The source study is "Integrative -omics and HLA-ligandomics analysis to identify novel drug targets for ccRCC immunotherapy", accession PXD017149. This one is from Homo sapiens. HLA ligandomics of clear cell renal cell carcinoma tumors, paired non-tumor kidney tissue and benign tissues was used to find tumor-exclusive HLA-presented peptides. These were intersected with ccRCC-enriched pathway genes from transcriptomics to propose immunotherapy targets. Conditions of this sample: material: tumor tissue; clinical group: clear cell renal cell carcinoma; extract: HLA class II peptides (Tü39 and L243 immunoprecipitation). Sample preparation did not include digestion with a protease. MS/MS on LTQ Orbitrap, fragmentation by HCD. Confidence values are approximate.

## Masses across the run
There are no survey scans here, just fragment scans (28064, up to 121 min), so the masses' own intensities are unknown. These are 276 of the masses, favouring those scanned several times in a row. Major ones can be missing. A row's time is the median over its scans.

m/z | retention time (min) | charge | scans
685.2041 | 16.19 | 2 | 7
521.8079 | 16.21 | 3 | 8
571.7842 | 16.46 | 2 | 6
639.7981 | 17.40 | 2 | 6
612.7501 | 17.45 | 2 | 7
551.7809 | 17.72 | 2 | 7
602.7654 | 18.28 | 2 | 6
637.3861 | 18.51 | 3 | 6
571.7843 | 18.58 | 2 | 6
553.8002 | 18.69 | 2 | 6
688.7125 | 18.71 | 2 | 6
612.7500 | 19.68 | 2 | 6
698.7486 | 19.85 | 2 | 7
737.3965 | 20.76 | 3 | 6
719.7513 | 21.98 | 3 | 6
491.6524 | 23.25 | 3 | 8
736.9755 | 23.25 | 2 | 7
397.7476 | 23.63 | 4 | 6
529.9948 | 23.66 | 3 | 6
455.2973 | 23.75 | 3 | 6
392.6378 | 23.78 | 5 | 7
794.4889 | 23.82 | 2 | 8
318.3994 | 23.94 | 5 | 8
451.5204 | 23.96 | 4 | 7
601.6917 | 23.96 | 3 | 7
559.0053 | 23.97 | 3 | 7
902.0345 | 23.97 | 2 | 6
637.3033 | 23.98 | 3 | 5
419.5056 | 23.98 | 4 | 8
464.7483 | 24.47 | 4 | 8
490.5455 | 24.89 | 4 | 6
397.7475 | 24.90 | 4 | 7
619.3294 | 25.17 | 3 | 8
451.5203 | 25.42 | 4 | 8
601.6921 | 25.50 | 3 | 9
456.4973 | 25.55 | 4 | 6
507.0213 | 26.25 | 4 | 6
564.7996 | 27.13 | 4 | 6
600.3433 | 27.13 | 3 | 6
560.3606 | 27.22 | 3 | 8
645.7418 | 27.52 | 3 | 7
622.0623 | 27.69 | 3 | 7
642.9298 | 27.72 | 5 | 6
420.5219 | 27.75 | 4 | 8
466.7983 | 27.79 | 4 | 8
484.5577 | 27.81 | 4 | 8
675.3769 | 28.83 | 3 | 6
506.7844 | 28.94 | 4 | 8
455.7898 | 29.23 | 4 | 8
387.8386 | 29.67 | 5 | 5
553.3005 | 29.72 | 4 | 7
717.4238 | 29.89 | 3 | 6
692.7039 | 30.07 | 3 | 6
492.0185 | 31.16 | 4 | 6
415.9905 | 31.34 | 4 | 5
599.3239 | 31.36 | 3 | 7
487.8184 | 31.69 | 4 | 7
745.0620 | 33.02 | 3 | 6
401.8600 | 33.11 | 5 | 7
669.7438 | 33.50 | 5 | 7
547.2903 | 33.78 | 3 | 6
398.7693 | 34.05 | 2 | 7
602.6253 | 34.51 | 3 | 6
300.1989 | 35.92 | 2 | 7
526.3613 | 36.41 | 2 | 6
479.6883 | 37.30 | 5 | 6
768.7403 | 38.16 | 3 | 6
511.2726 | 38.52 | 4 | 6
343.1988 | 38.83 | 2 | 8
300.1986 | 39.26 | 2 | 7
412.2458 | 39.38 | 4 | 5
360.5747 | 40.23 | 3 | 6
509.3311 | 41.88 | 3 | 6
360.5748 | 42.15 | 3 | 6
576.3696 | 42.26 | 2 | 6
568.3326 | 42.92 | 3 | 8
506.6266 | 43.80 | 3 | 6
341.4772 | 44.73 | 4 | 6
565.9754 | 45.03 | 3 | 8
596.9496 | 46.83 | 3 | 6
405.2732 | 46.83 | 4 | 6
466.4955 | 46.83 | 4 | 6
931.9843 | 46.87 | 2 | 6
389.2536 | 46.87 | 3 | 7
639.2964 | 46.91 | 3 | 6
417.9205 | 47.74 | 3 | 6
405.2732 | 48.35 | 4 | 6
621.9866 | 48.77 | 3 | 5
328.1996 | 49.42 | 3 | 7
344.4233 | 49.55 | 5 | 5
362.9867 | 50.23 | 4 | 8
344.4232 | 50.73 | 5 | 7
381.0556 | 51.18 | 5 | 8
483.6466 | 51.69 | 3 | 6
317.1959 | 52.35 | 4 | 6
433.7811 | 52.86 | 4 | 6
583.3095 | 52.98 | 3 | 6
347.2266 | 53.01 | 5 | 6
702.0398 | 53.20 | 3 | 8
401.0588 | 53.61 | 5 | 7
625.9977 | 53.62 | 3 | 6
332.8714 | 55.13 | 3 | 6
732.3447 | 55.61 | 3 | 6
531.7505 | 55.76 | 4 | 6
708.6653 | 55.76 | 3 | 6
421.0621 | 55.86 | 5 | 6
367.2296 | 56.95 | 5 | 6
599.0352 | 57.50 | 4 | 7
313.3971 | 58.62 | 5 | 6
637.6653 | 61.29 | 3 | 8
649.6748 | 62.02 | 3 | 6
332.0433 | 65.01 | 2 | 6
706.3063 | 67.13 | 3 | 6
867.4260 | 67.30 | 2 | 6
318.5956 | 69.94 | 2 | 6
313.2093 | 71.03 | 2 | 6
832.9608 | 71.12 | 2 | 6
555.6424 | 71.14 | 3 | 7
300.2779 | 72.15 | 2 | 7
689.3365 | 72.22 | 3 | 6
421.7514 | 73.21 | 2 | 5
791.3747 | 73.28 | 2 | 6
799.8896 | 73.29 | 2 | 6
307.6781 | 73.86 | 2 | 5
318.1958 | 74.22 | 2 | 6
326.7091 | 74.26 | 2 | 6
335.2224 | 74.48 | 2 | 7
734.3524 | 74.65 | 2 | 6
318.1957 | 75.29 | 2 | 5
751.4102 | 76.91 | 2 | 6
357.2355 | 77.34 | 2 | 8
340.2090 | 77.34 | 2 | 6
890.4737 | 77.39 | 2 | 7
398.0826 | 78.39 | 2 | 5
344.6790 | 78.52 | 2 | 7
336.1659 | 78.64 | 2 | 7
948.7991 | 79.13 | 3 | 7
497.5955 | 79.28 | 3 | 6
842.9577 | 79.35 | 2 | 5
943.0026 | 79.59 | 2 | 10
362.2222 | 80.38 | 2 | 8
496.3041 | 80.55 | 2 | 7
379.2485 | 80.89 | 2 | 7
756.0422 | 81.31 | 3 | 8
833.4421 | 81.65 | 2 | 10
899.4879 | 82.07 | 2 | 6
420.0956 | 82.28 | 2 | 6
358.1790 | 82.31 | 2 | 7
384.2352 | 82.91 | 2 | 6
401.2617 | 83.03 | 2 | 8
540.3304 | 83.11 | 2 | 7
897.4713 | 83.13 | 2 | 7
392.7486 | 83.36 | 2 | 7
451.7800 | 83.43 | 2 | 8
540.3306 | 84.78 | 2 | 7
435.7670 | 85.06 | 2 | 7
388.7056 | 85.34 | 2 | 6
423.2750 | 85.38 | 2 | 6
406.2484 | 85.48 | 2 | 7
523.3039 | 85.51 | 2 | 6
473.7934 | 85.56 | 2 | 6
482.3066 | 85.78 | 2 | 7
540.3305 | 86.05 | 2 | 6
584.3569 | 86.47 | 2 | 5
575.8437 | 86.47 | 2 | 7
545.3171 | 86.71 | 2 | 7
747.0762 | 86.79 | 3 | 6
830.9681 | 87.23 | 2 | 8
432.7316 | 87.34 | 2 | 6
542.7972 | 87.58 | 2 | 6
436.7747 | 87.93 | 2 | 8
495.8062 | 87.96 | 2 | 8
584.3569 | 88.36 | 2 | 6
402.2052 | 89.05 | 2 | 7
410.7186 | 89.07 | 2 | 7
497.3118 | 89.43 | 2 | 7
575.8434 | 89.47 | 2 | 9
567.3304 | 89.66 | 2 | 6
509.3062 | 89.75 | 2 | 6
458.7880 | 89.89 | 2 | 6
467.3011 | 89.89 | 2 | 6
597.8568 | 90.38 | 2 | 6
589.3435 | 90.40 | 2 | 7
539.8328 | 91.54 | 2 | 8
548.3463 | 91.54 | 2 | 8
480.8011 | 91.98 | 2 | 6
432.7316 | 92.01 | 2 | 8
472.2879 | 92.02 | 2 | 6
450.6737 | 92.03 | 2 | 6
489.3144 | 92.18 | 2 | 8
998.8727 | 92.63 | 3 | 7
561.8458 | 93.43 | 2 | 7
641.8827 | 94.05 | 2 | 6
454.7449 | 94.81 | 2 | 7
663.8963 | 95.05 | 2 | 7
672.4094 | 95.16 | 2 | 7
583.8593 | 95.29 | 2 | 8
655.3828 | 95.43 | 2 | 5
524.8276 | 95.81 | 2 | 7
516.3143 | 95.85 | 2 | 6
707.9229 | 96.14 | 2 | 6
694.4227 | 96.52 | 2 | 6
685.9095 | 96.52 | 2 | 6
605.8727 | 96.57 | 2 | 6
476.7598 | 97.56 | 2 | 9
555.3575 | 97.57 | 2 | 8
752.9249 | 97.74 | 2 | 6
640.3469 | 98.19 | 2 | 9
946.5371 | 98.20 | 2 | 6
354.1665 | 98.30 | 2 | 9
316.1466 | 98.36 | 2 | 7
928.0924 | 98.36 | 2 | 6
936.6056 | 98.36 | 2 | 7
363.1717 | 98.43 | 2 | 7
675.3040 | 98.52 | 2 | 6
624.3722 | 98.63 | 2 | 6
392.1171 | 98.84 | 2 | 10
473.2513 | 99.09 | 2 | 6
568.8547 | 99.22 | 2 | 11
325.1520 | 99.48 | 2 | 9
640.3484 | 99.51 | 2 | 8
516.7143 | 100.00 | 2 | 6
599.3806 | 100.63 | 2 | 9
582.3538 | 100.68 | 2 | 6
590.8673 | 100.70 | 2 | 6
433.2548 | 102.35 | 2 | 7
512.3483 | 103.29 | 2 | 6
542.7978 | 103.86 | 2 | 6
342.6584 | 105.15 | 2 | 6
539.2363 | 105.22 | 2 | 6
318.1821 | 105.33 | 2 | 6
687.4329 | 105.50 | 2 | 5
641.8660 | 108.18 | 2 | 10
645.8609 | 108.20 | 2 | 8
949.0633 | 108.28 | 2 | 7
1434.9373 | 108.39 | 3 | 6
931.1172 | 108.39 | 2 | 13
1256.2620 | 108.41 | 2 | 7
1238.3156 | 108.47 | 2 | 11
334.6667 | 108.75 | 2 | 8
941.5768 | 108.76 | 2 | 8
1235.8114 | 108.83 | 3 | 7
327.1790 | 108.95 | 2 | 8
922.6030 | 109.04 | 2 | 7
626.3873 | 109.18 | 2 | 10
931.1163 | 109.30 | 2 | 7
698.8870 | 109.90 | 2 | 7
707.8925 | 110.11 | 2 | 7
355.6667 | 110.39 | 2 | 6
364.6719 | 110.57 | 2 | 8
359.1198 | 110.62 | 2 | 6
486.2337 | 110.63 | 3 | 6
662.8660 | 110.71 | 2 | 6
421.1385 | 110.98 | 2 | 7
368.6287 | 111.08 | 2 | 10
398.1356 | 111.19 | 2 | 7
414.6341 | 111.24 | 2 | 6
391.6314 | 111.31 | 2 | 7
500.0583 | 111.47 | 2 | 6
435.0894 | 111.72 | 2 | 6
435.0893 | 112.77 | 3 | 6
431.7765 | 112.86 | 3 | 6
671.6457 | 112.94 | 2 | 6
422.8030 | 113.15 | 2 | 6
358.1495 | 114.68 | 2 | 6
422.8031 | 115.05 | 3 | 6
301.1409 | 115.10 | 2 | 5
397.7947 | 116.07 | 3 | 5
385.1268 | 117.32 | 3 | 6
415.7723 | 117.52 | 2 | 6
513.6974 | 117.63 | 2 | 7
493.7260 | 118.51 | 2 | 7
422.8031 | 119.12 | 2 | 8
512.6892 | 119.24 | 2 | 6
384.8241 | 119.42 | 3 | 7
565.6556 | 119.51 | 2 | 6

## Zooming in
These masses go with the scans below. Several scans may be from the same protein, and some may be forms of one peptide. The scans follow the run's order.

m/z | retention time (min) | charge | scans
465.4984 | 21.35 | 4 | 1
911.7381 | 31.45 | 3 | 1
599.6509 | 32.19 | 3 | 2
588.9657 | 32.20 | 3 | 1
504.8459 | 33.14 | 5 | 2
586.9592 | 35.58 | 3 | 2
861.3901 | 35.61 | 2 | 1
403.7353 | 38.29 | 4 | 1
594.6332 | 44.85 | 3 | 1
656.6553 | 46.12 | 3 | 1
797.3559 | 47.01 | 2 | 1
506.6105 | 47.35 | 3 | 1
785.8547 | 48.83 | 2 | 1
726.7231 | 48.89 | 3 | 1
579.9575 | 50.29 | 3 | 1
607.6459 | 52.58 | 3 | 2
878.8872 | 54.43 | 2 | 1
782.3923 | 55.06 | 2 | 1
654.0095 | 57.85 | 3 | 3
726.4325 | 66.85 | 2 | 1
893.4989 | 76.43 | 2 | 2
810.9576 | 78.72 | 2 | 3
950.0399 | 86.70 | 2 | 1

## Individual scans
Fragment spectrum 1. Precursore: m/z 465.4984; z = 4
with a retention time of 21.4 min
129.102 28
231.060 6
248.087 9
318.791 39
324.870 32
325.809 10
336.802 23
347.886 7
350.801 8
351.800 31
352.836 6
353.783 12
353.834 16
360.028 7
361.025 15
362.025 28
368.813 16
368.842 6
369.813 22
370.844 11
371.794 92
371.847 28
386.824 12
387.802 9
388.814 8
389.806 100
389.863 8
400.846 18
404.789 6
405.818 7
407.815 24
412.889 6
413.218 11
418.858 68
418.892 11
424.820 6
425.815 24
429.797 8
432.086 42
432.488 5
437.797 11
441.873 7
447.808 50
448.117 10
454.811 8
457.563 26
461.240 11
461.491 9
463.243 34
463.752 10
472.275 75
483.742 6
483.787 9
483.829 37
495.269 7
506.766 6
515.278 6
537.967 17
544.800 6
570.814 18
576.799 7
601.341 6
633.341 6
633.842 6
Candidate sequences: unidentified

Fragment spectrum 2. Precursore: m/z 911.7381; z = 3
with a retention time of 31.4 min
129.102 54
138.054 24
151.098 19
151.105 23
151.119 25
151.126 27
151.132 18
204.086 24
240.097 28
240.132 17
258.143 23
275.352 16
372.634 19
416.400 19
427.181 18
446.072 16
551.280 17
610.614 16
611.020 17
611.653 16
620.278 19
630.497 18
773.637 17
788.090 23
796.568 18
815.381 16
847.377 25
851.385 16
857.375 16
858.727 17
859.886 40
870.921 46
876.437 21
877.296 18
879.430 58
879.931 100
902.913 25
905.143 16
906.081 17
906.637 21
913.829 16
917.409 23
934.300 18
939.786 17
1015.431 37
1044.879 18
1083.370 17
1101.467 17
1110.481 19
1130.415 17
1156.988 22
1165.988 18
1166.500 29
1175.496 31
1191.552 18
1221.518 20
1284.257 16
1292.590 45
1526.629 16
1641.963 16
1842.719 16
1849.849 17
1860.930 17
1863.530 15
Candidate sequences:
1. [Acetyl]-SQKQEEENPAEETGEEKQDTQEK (90%)
Protein: Alpha-endosulfine (ENSA, O43768)
Identified fragments:
mz,ion
620.278,y_5
876.437,y_7
1191.552,y_10
1292.590,y_11
859.886,y_15^2
1110.481,y_19^2
1015.431,b_8
129.102,y_1-H2O
258.143,y_2-H2O
851.385,y_15-NH3^2
1101.467,y_19-H2O^2
1165.988,y_20-NH3^2
240.097,b_2-H2O
1166.500,b_10-NH3
1156.988,b_20-NH3^2
427.181,internal PAEE

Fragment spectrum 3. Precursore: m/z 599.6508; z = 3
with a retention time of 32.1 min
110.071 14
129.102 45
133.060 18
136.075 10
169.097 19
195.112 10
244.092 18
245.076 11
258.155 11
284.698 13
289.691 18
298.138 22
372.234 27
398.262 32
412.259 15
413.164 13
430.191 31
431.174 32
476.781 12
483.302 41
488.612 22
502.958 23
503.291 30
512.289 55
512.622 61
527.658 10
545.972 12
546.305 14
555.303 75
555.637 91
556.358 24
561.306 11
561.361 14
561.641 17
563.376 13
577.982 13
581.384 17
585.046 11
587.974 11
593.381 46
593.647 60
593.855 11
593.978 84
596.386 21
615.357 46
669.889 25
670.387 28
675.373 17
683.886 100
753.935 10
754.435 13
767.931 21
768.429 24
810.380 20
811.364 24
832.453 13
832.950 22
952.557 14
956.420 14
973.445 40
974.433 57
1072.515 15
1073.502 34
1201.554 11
Candidate sequences:
1. LQLAAVQVKGEENDVPS (60%)
2. anything else (40%)
Protein: Uncharacterized protein C16orf96 (C16orf96, A6NNT2), if the peptide is right
Identified fragments:
mz,ion
974.433,y_9
1073.502,y_10
1201.554,y_11
596.386,b_6
956.420,y_9-H2O
593.647,p-H2O^3
593.978,p-NH3^3
Apparently also in the isolation window: RTPKIQVYSRHPAEN, 3+, precursor 599.32. Ions: y_1 133.060, b_2 258.155, y_4 430.191, b_4 483.302, y_7 810.380, y_8 973.445, y_9 1072.515

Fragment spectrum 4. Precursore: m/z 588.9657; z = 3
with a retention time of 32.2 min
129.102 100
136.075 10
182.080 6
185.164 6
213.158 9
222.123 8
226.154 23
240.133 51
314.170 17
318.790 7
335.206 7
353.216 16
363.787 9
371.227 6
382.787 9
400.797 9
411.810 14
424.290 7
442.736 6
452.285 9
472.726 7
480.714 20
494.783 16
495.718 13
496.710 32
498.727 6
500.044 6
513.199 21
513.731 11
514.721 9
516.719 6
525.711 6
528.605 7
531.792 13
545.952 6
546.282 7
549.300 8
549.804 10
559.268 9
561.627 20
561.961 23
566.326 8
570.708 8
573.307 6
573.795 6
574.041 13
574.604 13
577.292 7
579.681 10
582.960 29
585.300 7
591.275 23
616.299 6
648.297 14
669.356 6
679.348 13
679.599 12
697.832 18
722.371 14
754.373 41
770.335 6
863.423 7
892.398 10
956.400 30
Candidate sequences:
1. EKIVNPKGEEKPSM[Oxidation]Y (99%)
Protein: Proteasome activator complex subunit 2 (PSME2, Q9UL46)
Identified fragments:
mz,ion
182.080,y_1
513.199,y_4
770.335,y_6
956.400,y_8
591.275,y_10^2
648.297,y_11^2
697.832,y_12^2
754.373,y_13^2
545.952,y_14^3
371.227,b_3
577.292,y_5-CH4SO
892.398,y_8-CH4SO
616.299,y_11-CH4SO^2
722.371,y_13-CH4SO^2
240.133,b_2-H2O
353.216,b_3-H2O
452.285,b_4-H2O
566.326,b_5-H2O
582.960,p-H2O^3
669.356,internal PKGEEK
136.075,imm Y
546.282,y_14^3+i

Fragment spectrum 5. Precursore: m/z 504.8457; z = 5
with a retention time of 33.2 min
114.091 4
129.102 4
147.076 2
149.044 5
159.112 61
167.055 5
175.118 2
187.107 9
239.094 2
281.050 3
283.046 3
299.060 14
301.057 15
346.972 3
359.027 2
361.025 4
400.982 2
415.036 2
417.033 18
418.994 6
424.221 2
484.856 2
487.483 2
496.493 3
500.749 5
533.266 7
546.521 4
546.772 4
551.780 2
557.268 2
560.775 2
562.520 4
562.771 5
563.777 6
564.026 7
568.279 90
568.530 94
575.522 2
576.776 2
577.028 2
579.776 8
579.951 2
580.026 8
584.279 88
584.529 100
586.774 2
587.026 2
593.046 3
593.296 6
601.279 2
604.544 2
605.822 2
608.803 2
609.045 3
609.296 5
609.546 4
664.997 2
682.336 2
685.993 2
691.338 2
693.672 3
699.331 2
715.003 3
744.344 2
Candidate sequences:
1. SVSSSSYRRM[Oxidation]FGGPGTASRPSSSR (90%)
Protein: Vimentin (VIM, P08670)
Identified fragments:
mz,ion
175.118,y_1
533.266,y_5
424.221,y_8^2
551.780,y_11^2
608.803,y_13^2
682.336,y_14^2
187.107,b_2
159.112,a_2

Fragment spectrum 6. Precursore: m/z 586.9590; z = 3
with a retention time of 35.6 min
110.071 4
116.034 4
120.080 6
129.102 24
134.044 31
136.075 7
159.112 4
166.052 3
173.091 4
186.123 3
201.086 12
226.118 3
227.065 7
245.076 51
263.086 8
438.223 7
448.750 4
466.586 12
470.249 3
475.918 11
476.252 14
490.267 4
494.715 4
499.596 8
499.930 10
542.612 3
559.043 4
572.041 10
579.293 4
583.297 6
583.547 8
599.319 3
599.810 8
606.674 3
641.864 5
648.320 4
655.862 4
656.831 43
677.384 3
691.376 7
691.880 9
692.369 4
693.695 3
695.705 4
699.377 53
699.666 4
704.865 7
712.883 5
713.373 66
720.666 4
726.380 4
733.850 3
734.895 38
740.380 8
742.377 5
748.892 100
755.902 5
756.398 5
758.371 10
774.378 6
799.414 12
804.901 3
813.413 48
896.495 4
Candidate sequences:
1. DKARVEVERDNLAED (99%)
Protein: Vimentin (VIM, P08670)
Identified fragments:
mz,ion
134.044,y_1
263.086,y_2
758.371,y_13^2
699.377,b_6
599.810,b_10^2
656.831,b_11^2
713.373,b_12^2
748.892,b_13^2
813.413,b_14^2
116.034,y_1-H2O
245.076,y_2-H2O
226.118,b_2-H2O
648.320,b_11-NH3^2
704.865,b_12-NH3^2
740.380,b_13-NH3^2
804.901,b_14-NH3^2
173.091,internal AE-CO
201.086,internal AE

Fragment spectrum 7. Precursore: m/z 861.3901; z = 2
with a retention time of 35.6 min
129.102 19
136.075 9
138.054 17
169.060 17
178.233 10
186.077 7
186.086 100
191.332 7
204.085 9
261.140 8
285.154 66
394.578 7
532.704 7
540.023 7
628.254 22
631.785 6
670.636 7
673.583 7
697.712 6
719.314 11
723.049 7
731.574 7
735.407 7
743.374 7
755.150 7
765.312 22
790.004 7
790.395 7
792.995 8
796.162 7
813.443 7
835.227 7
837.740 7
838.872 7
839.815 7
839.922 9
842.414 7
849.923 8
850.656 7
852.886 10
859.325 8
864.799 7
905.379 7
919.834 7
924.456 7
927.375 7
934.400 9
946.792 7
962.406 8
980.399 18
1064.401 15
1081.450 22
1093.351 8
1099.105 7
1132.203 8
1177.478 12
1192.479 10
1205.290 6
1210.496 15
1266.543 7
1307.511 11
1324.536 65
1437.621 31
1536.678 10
Candidate sequences:
1. GQVINETSQHHDDLE (99%)
Protein: Vimentin (VIM, P08670)
Identified fragments:
mz,ion
261.140,y_2
628.254,y_5
765.312,y_6
980.399,y_8
1081.450,y_9
1210.496,y_10
1324.536,y_11
1437.621,y_12
719.314,y_12^2
1536.678,y_13
186.086,b_2
285.154,b_3
1192.479,y_10-H2O
1307.511,y_11-NH3
169.060,b_2-NH3

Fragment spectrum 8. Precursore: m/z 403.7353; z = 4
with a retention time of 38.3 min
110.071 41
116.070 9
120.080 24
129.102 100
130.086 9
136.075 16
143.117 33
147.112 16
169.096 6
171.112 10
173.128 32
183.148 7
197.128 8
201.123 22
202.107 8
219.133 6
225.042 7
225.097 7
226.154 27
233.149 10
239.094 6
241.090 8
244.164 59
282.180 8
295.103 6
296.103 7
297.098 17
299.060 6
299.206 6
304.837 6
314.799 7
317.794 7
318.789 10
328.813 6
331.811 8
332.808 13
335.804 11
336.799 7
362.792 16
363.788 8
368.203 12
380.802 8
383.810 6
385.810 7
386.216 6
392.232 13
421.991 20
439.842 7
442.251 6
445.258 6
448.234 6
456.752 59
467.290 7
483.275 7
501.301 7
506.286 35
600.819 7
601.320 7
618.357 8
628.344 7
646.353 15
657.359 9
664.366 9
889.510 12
Candidate sequences:
1. KGILSSHPKYGSIPK (99%)
Protein: OCIA domain-containing protein 1 (OCIAD1, Q9NX40)
Identified fragments:
mz,ion
147.112,y_1
244.164,y_2
501.301,y_5
664.366,y_6
889.510,y_8
445.258,y_8^2
600.819,y_11^2
657.359,y_12^2
299.206,b_3
628.344,b_12^2
129.102,y_1-H2O
130.086,y_1-NH3
226.154,y_2-H2O
646.353,y_6-H2O
169.096,b_2-NH3
282.180,b_3-NH3
110.071,imm H
136.075,imm Y
601.320,y_11^2+i

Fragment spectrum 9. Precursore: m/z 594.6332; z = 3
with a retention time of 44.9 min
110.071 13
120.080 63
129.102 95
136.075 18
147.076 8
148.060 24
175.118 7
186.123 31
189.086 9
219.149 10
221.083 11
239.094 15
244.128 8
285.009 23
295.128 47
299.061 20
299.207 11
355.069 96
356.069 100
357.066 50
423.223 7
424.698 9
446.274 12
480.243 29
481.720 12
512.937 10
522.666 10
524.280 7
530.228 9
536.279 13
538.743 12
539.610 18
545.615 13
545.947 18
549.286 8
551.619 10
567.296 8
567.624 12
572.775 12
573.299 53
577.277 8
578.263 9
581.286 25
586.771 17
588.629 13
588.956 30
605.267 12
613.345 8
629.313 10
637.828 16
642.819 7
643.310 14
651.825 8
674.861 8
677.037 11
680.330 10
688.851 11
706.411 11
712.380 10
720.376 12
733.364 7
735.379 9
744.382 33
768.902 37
Candidate sequences:
1. ERAM[Oxidation]TKDNNLLGKFE (99%)
Protein: Heat shock cognate 71 kDa protein (HSPA8, P11142)
Identified fragments:
mz,ion
148.060,y_1
295.128,y_2
423.223,y_3
480.243,y_4
706.411,y_6
551.619,y_14^3
605.267,b_5
733.364,b_6
424.698,b_7^2
481.720,b_8^2
538.743,b_9^2
651.825,b_11^2
680.330,b_12^2
744.382,b_13^2
530.228,b_9-NH3^2
586.771,b_10-NH3^2
642.819,b_11-H2O^2
643.310,b_11-NH3^2
735.379,b_13-H2O^2
577.277,a_5
573.299,p-CH4SO^3
588.629,p-H2O^3
588.956,p-NH3^3
299.207,internal LGK
446.274,internal LGKF
120.080,imm F

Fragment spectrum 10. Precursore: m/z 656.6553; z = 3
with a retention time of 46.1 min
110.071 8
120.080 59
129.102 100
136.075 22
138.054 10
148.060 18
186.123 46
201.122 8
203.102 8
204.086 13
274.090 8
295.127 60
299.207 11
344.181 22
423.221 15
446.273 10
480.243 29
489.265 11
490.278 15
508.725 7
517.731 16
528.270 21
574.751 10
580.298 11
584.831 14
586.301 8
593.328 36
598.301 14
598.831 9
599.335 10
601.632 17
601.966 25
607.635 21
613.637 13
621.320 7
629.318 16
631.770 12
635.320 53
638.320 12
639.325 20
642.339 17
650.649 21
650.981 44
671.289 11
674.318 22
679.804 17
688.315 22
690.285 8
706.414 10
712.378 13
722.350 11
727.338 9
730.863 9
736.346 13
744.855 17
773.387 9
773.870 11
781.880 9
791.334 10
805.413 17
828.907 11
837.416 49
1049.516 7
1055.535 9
Against scan 9, this peptide measures about 186.07 Da heavier. Recurring here: that scan's y_1, y_2, y_3, y_4 and y_6. Moved by the same mass, divided by the ion's charge: scan 9's b_5 to 791.334 (b_7 here), b_7^2 to 517.731 (b_9^2 here), b_8^2 to 574.751 (b_10^2 here), b_9^2 to 631.770 (b_11^2 here), b_11^2 to 744.855 (b_13^2 here).
Candidate sequences:
1. EGERAM[Oxidation]TKDNNLLGKFE (99%)
Protein: Heat shock cognate 71 kDa protein (HSPA8, P11142)
Identified fragments:
mz,ion
148.060,y_1
295.127,y_2
423.221,y_3
480.243,y_4
593.328,y_5
706.414,y_6
1049.516,y_9
613.637,y_16^3
690.285,b_6
791.334,b_7
517.731,b_9^2
574.751,b_10^2
631.770,b_11^2
688.315,b_12^2
744.855,b_13^2
837.416,b_15^2
727.338,b_7-CH4SO
508.725,b_9-H2O^2
679.804,b_12-NH3^2
736.346,b_13-NH3^2
828.907,b_15-NH3^2
635.320,p-CH4SO^3
650.649,p-H2O^3
650.981,p-NH3^3
186.123,internal GK
299.207,internal LGK
446.273,internal LGKF
120.080,imm F

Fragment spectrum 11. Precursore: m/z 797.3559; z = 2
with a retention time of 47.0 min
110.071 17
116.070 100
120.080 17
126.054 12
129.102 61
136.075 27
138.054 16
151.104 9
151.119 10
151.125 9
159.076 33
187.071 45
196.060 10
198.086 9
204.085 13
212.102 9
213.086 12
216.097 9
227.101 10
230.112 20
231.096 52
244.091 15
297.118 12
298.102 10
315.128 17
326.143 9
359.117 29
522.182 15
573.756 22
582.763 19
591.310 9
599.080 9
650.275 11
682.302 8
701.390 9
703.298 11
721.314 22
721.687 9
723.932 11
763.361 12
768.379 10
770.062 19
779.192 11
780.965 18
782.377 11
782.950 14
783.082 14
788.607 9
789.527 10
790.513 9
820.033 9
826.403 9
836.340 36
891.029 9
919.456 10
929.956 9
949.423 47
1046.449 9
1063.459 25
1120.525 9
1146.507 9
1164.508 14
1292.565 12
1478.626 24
Candidate sequences:
1. DAGDYKADINTQADP (99%)
Protein: SLAM family member 5 (CD84, Q9UIB8)
Identified fragments:
mz,ion
116.070,y_1
231.096,y_2
187.071,b_2
244.091,b_3
359.117,b_4
522.182,b_5
650.275,b_6
721.314,b_7
836.340,b_8
949.423,b_9
1063.459,b_10
1164.508,b_11
582.763,b_11^2
1292.565,b_12
682.302,b_13^2
1478.626,b_14
213.086,y_2-H2O
703.298,b_7-H2O
1046.449,b_10-NH3
1146.507,b_11-H2O
573.756,b_11-H2O^2
159.076,a_2
216.097,a_3
212.102,internal TQ-H2O
230.112,internal TQ
315.128,internal QAD
136.075,imm Y

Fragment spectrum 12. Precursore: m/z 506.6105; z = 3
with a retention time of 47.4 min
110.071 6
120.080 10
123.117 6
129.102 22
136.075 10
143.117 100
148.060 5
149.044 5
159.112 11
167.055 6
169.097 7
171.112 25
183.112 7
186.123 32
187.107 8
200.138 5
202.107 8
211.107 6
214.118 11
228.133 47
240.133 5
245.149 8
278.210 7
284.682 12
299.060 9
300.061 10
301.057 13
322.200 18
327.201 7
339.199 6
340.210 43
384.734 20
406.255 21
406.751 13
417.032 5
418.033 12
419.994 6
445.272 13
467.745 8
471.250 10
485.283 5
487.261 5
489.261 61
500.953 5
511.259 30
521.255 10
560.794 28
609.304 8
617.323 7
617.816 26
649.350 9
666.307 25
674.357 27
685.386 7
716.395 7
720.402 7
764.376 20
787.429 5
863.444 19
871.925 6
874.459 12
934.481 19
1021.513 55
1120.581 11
Candidate sequences:
1. GILNVSAVDKSTGKE (99%)
Protein: Heat shock cognate 71 kDa protein (HSPA8, P11142)
Identified fragments:
mz,ion
148.060,y_1
521.255,y_5
649.350,y_6
764.376,y_7
863.444,y_8
934.481,y_9
467.745,y_9^2
1021.513,y_10
511.259,y_10^2
1120.581,y_11
560.794,y_11^2
617.816,y_12^2
674.357,y_13^2
171.112,b_2
609.304,y_12-NH3^2
143.117,a_2
159.112,internal VS-CO
169.097,internal VS-H2O
186.123,internal GK
187.107,internal VS
200.138,internal LN-CO
214.118,internal NV
228.133,internal LN
327.201,internal LNV

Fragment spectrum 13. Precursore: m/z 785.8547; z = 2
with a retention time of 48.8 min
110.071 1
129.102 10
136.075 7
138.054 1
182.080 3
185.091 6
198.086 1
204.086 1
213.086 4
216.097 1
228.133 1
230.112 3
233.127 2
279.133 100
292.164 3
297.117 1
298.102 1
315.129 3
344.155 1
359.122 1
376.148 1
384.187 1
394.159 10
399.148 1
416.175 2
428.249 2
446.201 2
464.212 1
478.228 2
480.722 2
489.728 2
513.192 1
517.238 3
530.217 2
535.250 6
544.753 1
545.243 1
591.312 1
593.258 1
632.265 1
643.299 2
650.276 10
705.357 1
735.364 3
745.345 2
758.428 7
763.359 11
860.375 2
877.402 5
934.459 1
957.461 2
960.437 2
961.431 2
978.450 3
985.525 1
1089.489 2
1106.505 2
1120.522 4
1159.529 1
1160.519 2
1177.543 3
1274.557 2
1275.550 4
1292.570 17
Candidate sequences:
1. GDYKADINTQADPY (99%)
Protein: SLAM family member 5 (CD84, Q9UIB8)
Identified fragments:
mz,ion
182.080,y_1
279.133,y_2
394.159,y_3
593.258,y_5
464.212,b_4
535.250,b_5
650.276,b_6
763.359,b_7
877.402,b_8
978.450,b_9
489.728,b_9^2
1106.505,b_10
1177.543,b_11
1292.570,b_12
376.148,y_3-H2O
446.201,b_4-H2O
517.238,b_5-H2O
632.265,b_6-H2O
745.345,b_7-H2O
860.375,b_8-NH3
960.437,b_9-H2O
961.431,b_9-NH3
480.722,b_9-H2O^2
1089.489,b_10-NH3
544.753,b_10-H2O^2
545.243,b_10-NH3^2
1159.529,b_11-H2O
1160.519,b_11-NH3
1274.557,b_12-H2O
1275.550,b_12-NH3
735.364,a_7
185.091,internal DP-CO
198.086,internal NT-H2O
213.086,internal DP
216.097,internal NT
228.133,internal IN
230.112,internal TQ
292.164,internal YK
315.129,internal QAD
344.155,internal NTQ
416.175,internal TQAD
428.249,internal KADI
478.228,internal DYKA
136.075,imm Y

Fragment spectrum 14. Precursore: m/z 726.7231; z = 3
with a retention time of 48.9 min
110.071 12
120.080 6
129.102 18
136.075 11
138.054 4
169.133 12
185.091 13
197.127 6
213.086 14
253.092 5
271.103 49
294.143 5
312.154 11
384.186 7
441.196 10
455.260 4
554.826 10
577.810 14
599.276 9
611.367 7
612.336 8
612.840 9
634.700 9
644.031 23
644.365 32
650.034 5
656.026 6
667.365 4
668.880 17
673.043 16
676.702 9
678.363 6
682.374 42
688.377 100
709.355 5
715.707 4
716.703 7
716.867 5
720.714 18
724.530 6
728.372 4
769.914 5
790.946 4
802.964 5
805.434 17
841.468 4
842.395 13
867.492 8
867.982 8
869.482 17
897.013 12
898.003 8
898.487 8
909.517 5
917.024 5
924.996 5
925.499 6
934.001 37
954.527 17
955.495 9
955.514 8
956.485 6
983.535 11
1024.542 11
Candidate sequences:
1. DPVEKALRDAKLDKSQIHD (99%)
Protein: Heat shock cognate 71 kDa protein (HSPA8, P11142)
Identified fragments:
mz,ion
271.103,y_2
384.186,y_3
599.276,y_5
842.395,y_7
577.810,y_10^2
769.914,y_13^2
805.434,y_14^2
869.482,y_15^2
934.001,y_16^2
983.535,y_17^2
656.026,y_17^3
688.377,y_18^3
213.086,b_2
312.154,b_3
441.196,b_4
909.517,b_8
455.260,b_8^2
1024.542,b_9
612.336,b_11^2
668.880,b_12^2
954.527,b_17^2
253.092,y_2-H2O
709.355,y_6-H2O
924.996,y_16-H2O^2
294.143,b_3-H2O
185.091,a_2
720.714,p-H2O^3
169.133,internal PV-CO
197.127,internal PV
110.071,imm H
612.840,b_11^2+i
925.499,y_16-H2O^2+i

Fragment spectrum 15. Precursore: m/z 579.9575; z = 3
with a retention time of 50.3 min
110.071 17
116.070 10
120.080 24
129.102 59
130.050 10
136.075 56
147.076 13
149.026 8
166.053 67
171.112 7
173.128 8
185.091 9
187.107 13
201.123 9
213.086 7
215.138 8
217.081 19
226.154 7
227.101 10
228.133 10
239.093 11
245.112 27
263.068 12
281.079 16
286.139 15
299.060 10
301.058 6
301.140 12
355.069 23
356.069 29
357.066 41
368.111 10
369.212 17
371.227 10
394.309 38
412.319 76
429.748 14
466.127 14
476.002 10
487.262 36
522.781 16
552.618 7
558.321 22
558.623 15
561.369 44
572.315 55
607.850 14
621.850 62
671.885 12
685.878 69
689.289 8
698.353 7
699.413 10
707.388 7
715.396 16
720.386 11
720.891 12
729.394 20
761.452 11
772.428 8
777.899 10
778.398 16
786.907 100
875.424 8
Candidate sequences:
1. LIGRRFDDAVVQSDM[Oxidation] (98%)
Protein: Heat shock cognate 71 kDa protein (HSPA8, P11142)
Identified fragments:
mz,ion
166.053,y_1
281.079,y_2
368.111,y_3
429.748,b_7^2
487.262,b_8^2
522.781,b_9^2
572.315,b_10^2
621.850,b_11^2
685.878,b_12^2
729.394,b_13^2
786.907,b_14^2
217.081,y_2-CH4SO
263.068,y_2-H2O
720.386,b_13-H2O^2
777.899,b_14-H2O^2
778.398,b_14-NH3^2
558.623,p-CH4SO^3
171.112,internal IG
228.133,internal VQ
286.139,internal DAV
120.080,imm F
720.891,b_13-H2O^2+i

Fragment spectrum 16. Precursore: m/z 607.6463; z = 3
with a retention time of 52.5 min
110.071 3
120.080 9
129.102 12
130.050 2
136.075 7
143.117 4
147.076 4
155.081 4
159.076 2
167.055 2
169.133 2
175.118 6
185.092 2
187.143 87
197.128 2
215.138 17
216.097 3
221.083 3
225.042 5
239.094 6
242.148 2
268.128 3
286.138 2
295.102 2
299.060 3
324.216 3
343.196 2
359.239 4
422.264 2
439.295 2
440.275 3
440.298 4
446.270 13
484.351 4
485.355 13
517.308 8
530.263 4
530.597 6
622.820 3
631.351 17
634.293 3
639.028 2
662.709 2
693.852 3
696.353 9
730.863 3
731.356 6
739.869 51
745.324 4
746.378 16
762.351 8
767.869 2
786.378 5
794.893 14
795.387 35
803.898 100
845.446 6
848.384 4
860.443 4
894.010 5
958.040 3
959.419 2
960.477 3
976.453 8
Candidate sequences:
1. TLQSFRQDVDNASLAR (99%)
Protein: Vimentin (VIM, P08670)
Identified fragments:
mz,ion
175.118,y_1
359.239,y_3
446.270,y_4
517.308,y_5
631.351,y_6
746.378,y_7
845.446,y_8
960.477,y_9
622.820,y_11^2
696.353,y_12^2
739.869,y_13^2
803.898,y_14^2
860.443,y_15^2
215.138,b_2
343.196,b_3
730.863,y_13-H2O^2
731.356,y_13-NH3^2
794.893,y_14-H2O^2
795.387,y_14-NH3^2
197.128,b_2-H2O
187.143,a_2
159.076,internal AS
216.097,internal QS
242.148,internal LQ
120.080,imm F

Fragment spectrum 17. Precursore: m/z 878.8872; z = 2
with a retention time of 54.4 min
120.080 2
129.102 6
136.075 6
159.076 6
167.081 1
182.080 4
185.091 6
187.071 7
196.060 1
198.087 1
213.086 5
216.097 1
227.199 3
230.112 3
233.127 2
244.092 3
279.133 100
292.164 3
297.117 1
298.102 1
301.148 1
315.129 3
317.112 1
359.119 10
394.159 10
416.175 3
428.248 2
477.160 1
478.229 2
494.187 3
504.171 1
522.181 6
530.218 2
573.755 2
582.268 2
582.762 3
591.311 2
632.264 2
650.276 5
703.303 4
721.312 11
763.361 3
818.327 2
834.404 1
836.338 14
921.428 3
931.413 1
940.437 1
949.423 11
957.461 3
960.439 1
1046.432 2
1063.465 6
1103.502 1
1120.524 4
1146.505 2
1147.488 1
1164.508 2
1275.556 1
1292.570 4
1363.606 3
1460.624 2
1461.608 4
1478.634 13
Relative to scan 11, this peptide measures about 163.06 Da heavier. Recurring here: scan 11's b_7, b_8, b_9, b_10, b_11, b_11^2, b_12 and b_14. Moved by the same mass: scan 11's y_1 to 279.133 (y_2 here), y_2 to 394.159 (y_3 here).
Candidate sequences:
1. DAGDYKADINTQADPY (99%)
Protein: SLAM family member 5 (CD84, Q9UIB8)
Identified fragments:
mz,ion
182.080,y_1
279.133,y_2
394.159,y_3
921.428,y_8
187.071,b_2
244.092,b_3
359.119,b_4
522.181,b_5
650.276,b_6
721.312,b_7
836.338,b_8
949.423,b_9
1063.465,b_10
1164.508,b_11
582.762,b_11^2
1292.570,b_12
1363.606,b_13
1478.634,b_14
504.171,b_5-H2O
632.264,b_6-H2O
703.303,b_7-H2O
818.327,b_8-H2O
931.413,b_9-H2O
1046.432,b_10-NH3
1146.505,b_11-H2O
1147.488,b_11-NH3
573.755,b_11-H2O^2
1460.624,b_14-H2O
1461.608,b_14-NH3
159.076,a_2
216.097,a_3
494.187,a_5
185.091,internal DP-CO
213.086,internal DP
230.112,internal TQ
292.164,internal YK
301.148,internal TQA
315.129,internal QAD
416.175,internal TQAD
428.248,internal KADI
478.229,internal DYKA
136.075,imm Y

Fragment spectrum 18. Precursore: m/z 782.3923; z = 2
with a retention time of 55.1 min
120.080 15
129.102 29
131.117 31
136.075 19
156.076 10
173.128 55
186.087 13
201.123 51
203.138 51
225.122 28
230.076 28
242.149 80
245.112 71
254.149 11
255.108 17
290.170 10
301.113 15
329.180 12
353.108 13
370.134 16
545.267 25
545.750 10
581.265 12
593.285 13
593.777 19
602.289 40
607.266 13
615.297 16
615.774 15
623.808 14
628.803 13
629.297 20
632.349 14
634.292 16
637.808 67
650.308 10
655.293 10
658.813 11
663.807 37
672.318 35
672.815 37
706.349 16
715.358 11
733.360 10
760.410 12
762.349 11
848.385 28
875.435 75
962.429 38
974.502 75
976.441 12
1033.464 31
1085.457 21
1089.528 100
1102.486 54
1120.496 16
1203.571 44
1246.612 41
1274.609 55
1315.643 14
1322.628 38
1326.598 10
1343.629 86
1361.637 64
Candidate sequences:
1. LQSFRQDVDNASLA (99%)
Protein: Vimentin (VIM, P08670)
Identified fragments:
mz,ion
203.138,y_2
290.170,y_3
1322.628,y_12
242.149,b_2
329.180,b_3
632.349,b_5
760.410,b_6
875.435,b_7
974.502,b_8
1089.528,b_9
545.267,b_9^2
1203.571,b_10
602.289,b_10^2
1274.609,b_11
637.808,b_11^2
1361.637,b_12
672.318,y_7-NH3
225.122,b_2-NH3
593.285,b_10-H2O^2
593.777,b_10-NH3^2
628.803,b_11-H2O^2
629.297,b_11-NH3^2
1343.629,b_12-H2O
672.815,b_12-NH3^2
1246.612,a_11
173.128,internal SL-CO
186.087,internal NA
201.123,internal SL
230.076,internal DN
301.113,internal DNA
120.080,imm F

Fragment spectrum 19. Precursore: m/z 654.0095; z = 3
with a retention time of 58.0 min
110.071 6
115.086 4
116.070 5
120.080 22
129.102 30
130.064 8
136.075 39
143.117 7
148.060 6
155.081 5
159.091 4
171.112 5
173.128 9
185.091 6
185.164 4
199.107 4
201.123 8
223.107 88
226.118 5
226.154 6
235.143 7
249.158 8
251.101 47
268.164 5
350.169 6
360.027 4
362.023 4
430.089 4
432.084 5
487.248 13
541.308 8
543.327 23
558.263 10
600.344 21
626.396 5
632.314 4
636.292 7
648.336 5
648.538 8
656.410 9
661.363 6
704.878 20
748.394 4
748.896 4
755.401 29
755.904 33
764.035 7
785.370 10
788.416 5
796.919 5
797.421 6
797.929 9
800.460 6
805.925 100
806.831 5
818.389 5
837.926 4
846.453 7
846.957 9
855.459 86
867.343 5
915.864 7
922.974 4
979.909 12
Candidate sequences:
1. SYVTTSTRTYSLGSALRP (99%)
Protein: Vimentin (VIM, P08670)
Identified fragments:
mz,ion
116.070,y_1
543.327,y_5
600.344,y_6
800.460,y_8
661.363,y_12^2
704.878,y_13^2
755.401,y_14^2
805.925,y_15^2
855.459,y_16^2
251.101,b_2
350.169,b_3
922.974,b_17^2
796.919,y_15-H2O^2
846.453,y_16-H2O^2
223.107,a_2
648.336,p-NH3^3
143.117,internal LG-CO
171.112,internal LG
173.128,internal VT-CO
201.123,internal VT
136.075,imm Y
755.904,y_14^2+i
797.421,y_15-H2O^2+i
797.929,y_15-H2O^2+2i
846.957,y_16-H2O^2+i

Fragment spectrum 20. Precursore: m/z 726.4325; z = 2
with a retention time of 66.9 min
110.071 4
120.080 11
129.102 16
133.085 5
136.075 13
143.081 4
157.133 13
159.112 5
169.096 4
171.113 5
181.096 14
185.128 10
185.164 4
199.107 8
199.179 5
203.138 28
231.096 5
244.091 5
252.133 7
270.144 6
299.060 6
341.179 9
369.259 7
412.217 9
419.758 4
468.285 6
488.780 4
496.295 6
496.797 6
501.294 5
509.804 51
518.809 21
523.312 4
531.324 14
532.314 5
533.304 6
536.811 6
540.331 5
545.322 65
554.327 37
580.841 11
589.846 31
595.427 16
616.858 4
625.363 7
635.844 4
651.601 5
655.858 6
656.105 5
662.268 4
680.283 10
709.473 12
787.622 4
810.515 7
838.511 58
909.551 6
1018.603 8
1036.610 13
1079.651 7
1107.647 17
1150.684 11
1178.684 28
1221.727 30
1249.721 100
Candidate sequences:
1. VLRIINEPTAAAIA (99%)
Protein: Heat shock cognate 71 kDa protein (HSPA8, P11142) (or a close relative)
Identified fragments:
mz,ion
203.138,y_2
369.259,b_3
595.427,b_5
709.473,b_6
838.511,b_7
419.758,b_7^2
468.285,b_8^2
1036.610,b_9
518.809,b_9^2
1107.647,b_10
554.327,b_10^2
1178.684,b_11
589.846,b_11^2
1249.721,b_12
625.363,b_12^2
185.128,y_2-H2O
1018.603,b_9-H2O
509.804,b_9-H2O^2
545.322,b_10-H2O^2
580.841,b_11-H2O^2
185.164,a_2
810.515,a_7
1079.651,a_10
1150.684,a_11
1221.727,a_12
143.081,internal AA
171.113,internal PT-CO
181.096,internal PT-H2O
199.107,internal PT
244.091,internal NE
252.133,internal PTA-H2O
270.144,internal PTA
341.179,internal PTAA
412.217,internal PTAAA

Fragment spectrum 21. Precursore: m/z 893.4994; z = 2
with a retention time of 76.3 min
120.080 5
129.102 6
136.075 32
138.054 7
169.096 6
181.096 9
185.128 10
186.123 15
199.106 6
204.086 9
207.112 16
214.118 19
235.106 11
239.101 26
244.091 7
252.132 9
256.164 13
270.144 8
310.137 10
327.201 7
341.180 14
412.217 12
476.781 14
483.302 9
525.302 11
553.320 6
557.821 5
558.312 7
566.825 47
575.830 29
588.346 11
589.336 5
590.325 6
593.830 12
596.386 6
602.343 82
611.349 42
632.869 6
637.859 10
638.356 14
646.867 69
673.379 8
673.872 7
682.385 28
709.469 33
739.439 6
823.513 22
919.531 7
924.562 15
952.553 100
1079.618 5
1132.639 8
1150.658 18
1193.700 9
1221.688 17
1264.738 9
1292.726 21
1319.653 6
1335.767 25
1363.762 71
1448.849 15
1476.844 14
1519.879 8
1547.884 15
Candidate sequences:
1. NVLRIINEPTAAAIAYG (99%)
Protein: Heat shock cognate 71 kDa protein (HSPA8, P11142) (or a close relative)
Identified fragments:
mz,ion
239.101,y_2
310.137,y_3
214.118,b_2
327.201,b_3
483.302,b_4
596.386,b_5
709.469,b_6
823.513,b_7
952.553,b_8
476.781,b_8^2
525.302,b_9^2
1150.658,b_10
575.830,b_10^2
1221.688,b_11
611.349,b_11^2
1292.726,b_12
646.867,b_12^2
1363.762,b_13
682.385,b_13^2
1476.844,b_14
1547.884,b_15
1132.639,b_10-H2O
566.825,b_10-H2O^2
602.343,b_11-H2O^2
637.859,b_12-H2O^2
638.356,b_12-NH3^2
673.379,b_13-H2O^2
673.872,b_13-NH3^2
186.123,a_2
924.562,a_8
1193.700,a_11
1264.738,a_12
1335.767,a_13
1448.849,a_14
1519.879,a_15
181.096,internal PT-H2O
185.128,internal AI
199.106,internal PT
207.112,internal AY-CO
235.106,internal AY
244.091,internal NE
252.132,internal PTA-H2O
256.164,internal AAI
270.144,internal PTA
341.180,internal PTAA
412.217,internal PTAAA
136.075,imm Y

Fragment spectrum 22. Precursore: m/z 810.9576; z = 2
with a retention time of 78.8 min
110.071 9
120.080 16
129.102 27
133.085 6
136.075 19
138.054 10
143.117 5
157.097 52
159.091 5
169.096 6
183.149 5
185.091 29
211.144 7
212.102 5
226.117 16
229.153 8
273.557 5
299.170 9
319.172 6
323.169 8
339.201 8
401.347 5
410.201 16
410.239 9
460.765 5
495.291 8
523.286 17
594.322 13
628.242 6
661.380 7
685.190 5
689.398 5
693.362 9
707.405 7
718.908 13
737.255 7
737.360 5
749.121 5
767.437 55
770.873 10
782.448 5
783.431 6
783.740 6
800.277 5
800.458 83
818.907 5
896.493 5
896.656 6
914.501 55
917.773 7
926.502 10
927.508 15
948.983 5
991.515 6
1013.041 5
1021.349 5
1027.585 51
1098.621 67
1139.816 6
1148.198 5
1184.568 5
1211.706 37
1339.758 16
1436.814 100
Candidate sequences:
1. SPPQLALNPSALLSRG (99%)
Protein: Fetuin-B (FETUB, Q9UGM5)
Identified fragments:
mz,ion
319.172,y_3
800.458,y_8
914.501,y_9
1027.585,y_10
1098.621,y_11
1211.706,y_12
1339.758,y_13
1436.814,y_14
718.908,y_14^2
767.437,y_15^2
185.091,b_2
410.201,b_4
523.286,b_5
594.322,b_6
707.405,b_7
782.448,y_8-H2O
783.431,y_8-NH3
896.493,y_9-H2O
661.380,y_13-H2O^2
689.398,b_7-H2O
157.097,a_2
495.291,a_5
212.102,internal NP
226.117,internal PQ
299.170,internal ALN
323.169,internal PPQ
339.201,internal PQL
410.239,internal PQLA

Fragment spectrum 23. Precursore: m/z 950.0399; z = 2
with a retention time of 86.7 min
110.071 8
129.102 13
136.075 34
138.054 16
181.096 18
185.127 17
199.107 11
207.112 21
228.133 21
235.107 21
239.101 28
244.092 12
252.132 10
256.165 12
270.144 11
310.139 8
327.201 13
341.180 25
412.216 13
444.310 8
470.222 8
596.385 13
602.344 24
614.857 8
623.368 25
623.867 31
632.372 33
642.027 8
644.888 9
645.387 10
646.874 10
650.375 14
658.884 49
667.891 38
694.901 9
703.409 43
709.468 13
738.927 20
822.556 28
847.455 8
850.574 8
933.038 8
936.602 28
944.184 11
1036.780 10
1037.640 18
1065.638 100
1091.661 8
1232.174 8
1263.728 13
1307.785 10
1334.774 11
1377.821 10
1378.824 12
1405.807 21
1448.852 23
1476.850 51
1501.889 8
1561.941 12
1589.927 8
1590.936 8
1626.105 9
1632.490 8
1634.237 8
Relative to scan 21, the neutral mass is about 113.08 Da heavier. Shared peaks include that scan's y_2 and y_3. Shifted by that mass: scan 21's b_2 to 327.201 (b_3 here), b_4 to 596.385 (b_5 here), b_5 to 709.468 (b_6 here), b_6 to 822.556 (b_7 here), b_7 to 936.602 (b_8 here).
Candidate sequences:
1. LNVLRIINEPTAAAIAYG (99%)
Protein: Heat shock cognate 71 kDa protein (HSPA8, P11142) (or a close relative)
Identified fragments:
mz,ion
239.101,y_2
310.139,y_3
228.133,b_2
327.201,b_3
596.385,b_5
709.468,b_6
822.556,b_7
936.602,b_8
1065.638,b_9
1263.728,b_11
632.372,b_11^2
1334.774,b_12
667.891,b_12^2
1405.807,b_13
703.409,b_13^2
1476.850,b_14
738.927,b_14^2
1589.927,b_15
623.368,b_11-H2O^2
658.884,b_12-H2O^2
694.901,b_13-NH3^2
1037.640,a_9
1377.821,a_13
1448.852,a_14
1561.941,a_15
181.096,internal PT-H2O
185.127,internal AI
199.107,internal PT
207.112,internal AY-CO
235.107,internal AY
244.092,internal NE
252.132,internal PTA-H2O
256.165,internal AAI
270.144,internal PTA
341.180,internal PTAA
412.216,internal PTAAA
136.075,imm Y
623.867,b_11-H2O^2+i
1378.824,a_13+i
1590.936,b_15+i

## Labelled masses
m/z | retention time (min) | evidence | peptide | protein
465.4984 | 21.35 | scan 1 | unknown | -
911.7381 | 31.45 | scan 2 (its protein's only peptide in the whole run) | [Acetyl]-SQKQEEENPAEETGEEKQDTQEK | ENSA (rests on one peptide)
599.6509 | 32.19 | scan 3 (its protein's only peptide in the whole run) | LQLAAVQVKGEENDVPS (uncertain) | C16orf96, if the peptide is right (rests on one peptide)
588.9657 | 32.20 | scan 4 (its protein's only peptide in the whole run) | EKIVNPKGEEKPSM[Oxidation]Y | PSME2 (rests on one peptide)
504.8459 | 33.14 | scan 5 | SVSSSSYRRM[Oxidation]FGGPGTASRPSSSR | VIM
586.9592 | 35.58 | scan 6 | DKARVEVERDNLAED | VIM
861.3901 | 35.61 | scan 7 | GQVINETSQHHDDLE | VIM
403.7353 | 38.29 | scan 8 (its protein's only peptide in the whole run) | KGILSSHPKYGSIPK | OCIAD1 (rests on one peptide)
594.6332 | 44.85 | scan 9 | ERAM[Oxidation]TKDNNLLGKFE | HSPA8
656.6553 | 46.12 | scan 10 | EGERAM[Oxidation]TKDNNLLGKFE | HSPA8
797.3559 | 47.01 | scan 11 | DAGDYKADINTQADP | CD84
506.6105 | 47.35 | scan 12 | GILNVSAVDKSTGKE | HSPA8
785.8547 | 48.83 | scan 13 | GDYKADINTQADPY | CD84
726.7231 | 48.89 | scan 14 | DPVEKALRDAKLDKSQIHD | HSPA8
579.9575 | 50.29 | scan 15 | LIGRRFDDAVVQSDM[Oxidation] | HSPA8
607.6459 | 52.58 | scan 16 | TLQSFRQDVDNASLAR | VIM
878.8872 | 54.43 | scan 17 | DAGDYKADINTQADPY | CD84
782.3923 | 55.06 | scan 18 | LQSFRQDVDNASLA | VIM
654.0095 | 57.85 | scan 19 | SYVTTSTRTYSLGSALRP | VIM
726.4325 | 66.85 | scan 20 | VLRIINEPTAAAIA | HSPA8 (or a close relative)
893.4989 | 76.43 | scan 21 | NVLRIINEPTAAAIAYG | HSPA8 (or a close relative)
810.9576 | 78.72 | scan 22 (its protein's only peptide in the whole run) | SPPQLALNPSALLSRG | FETUB (rests on one peptide)
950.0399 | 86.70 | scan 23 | LNVLRIINEPTAAAIAYG | HSPA8 (or a close relative)

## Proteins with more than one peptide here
- Scans 5, 6, 7, 16, 18 and 19: 6 peptides of Vimentin (VIM, P08670). These scans cover residues 5-46, 167-181, 202-217 and 452-466 of its 466 residues.
- Scans 9, 10, 12, 14, 15, 20, 21 and 23: 8 peptides of Heat shock cognate 71 kDa protein (HSPA8, P11142). These scans cover residues 73-87, 167-184, 315-333, 444-460 and 484-498 of its 646 residues. 3 of the peptides could also come from a close relative.
- Scans 11, 13 and 17: 3 peptides of SLAM family member 5 (CD84, Q9UIB8). These scans cover residues 103-118 of its 345 residues.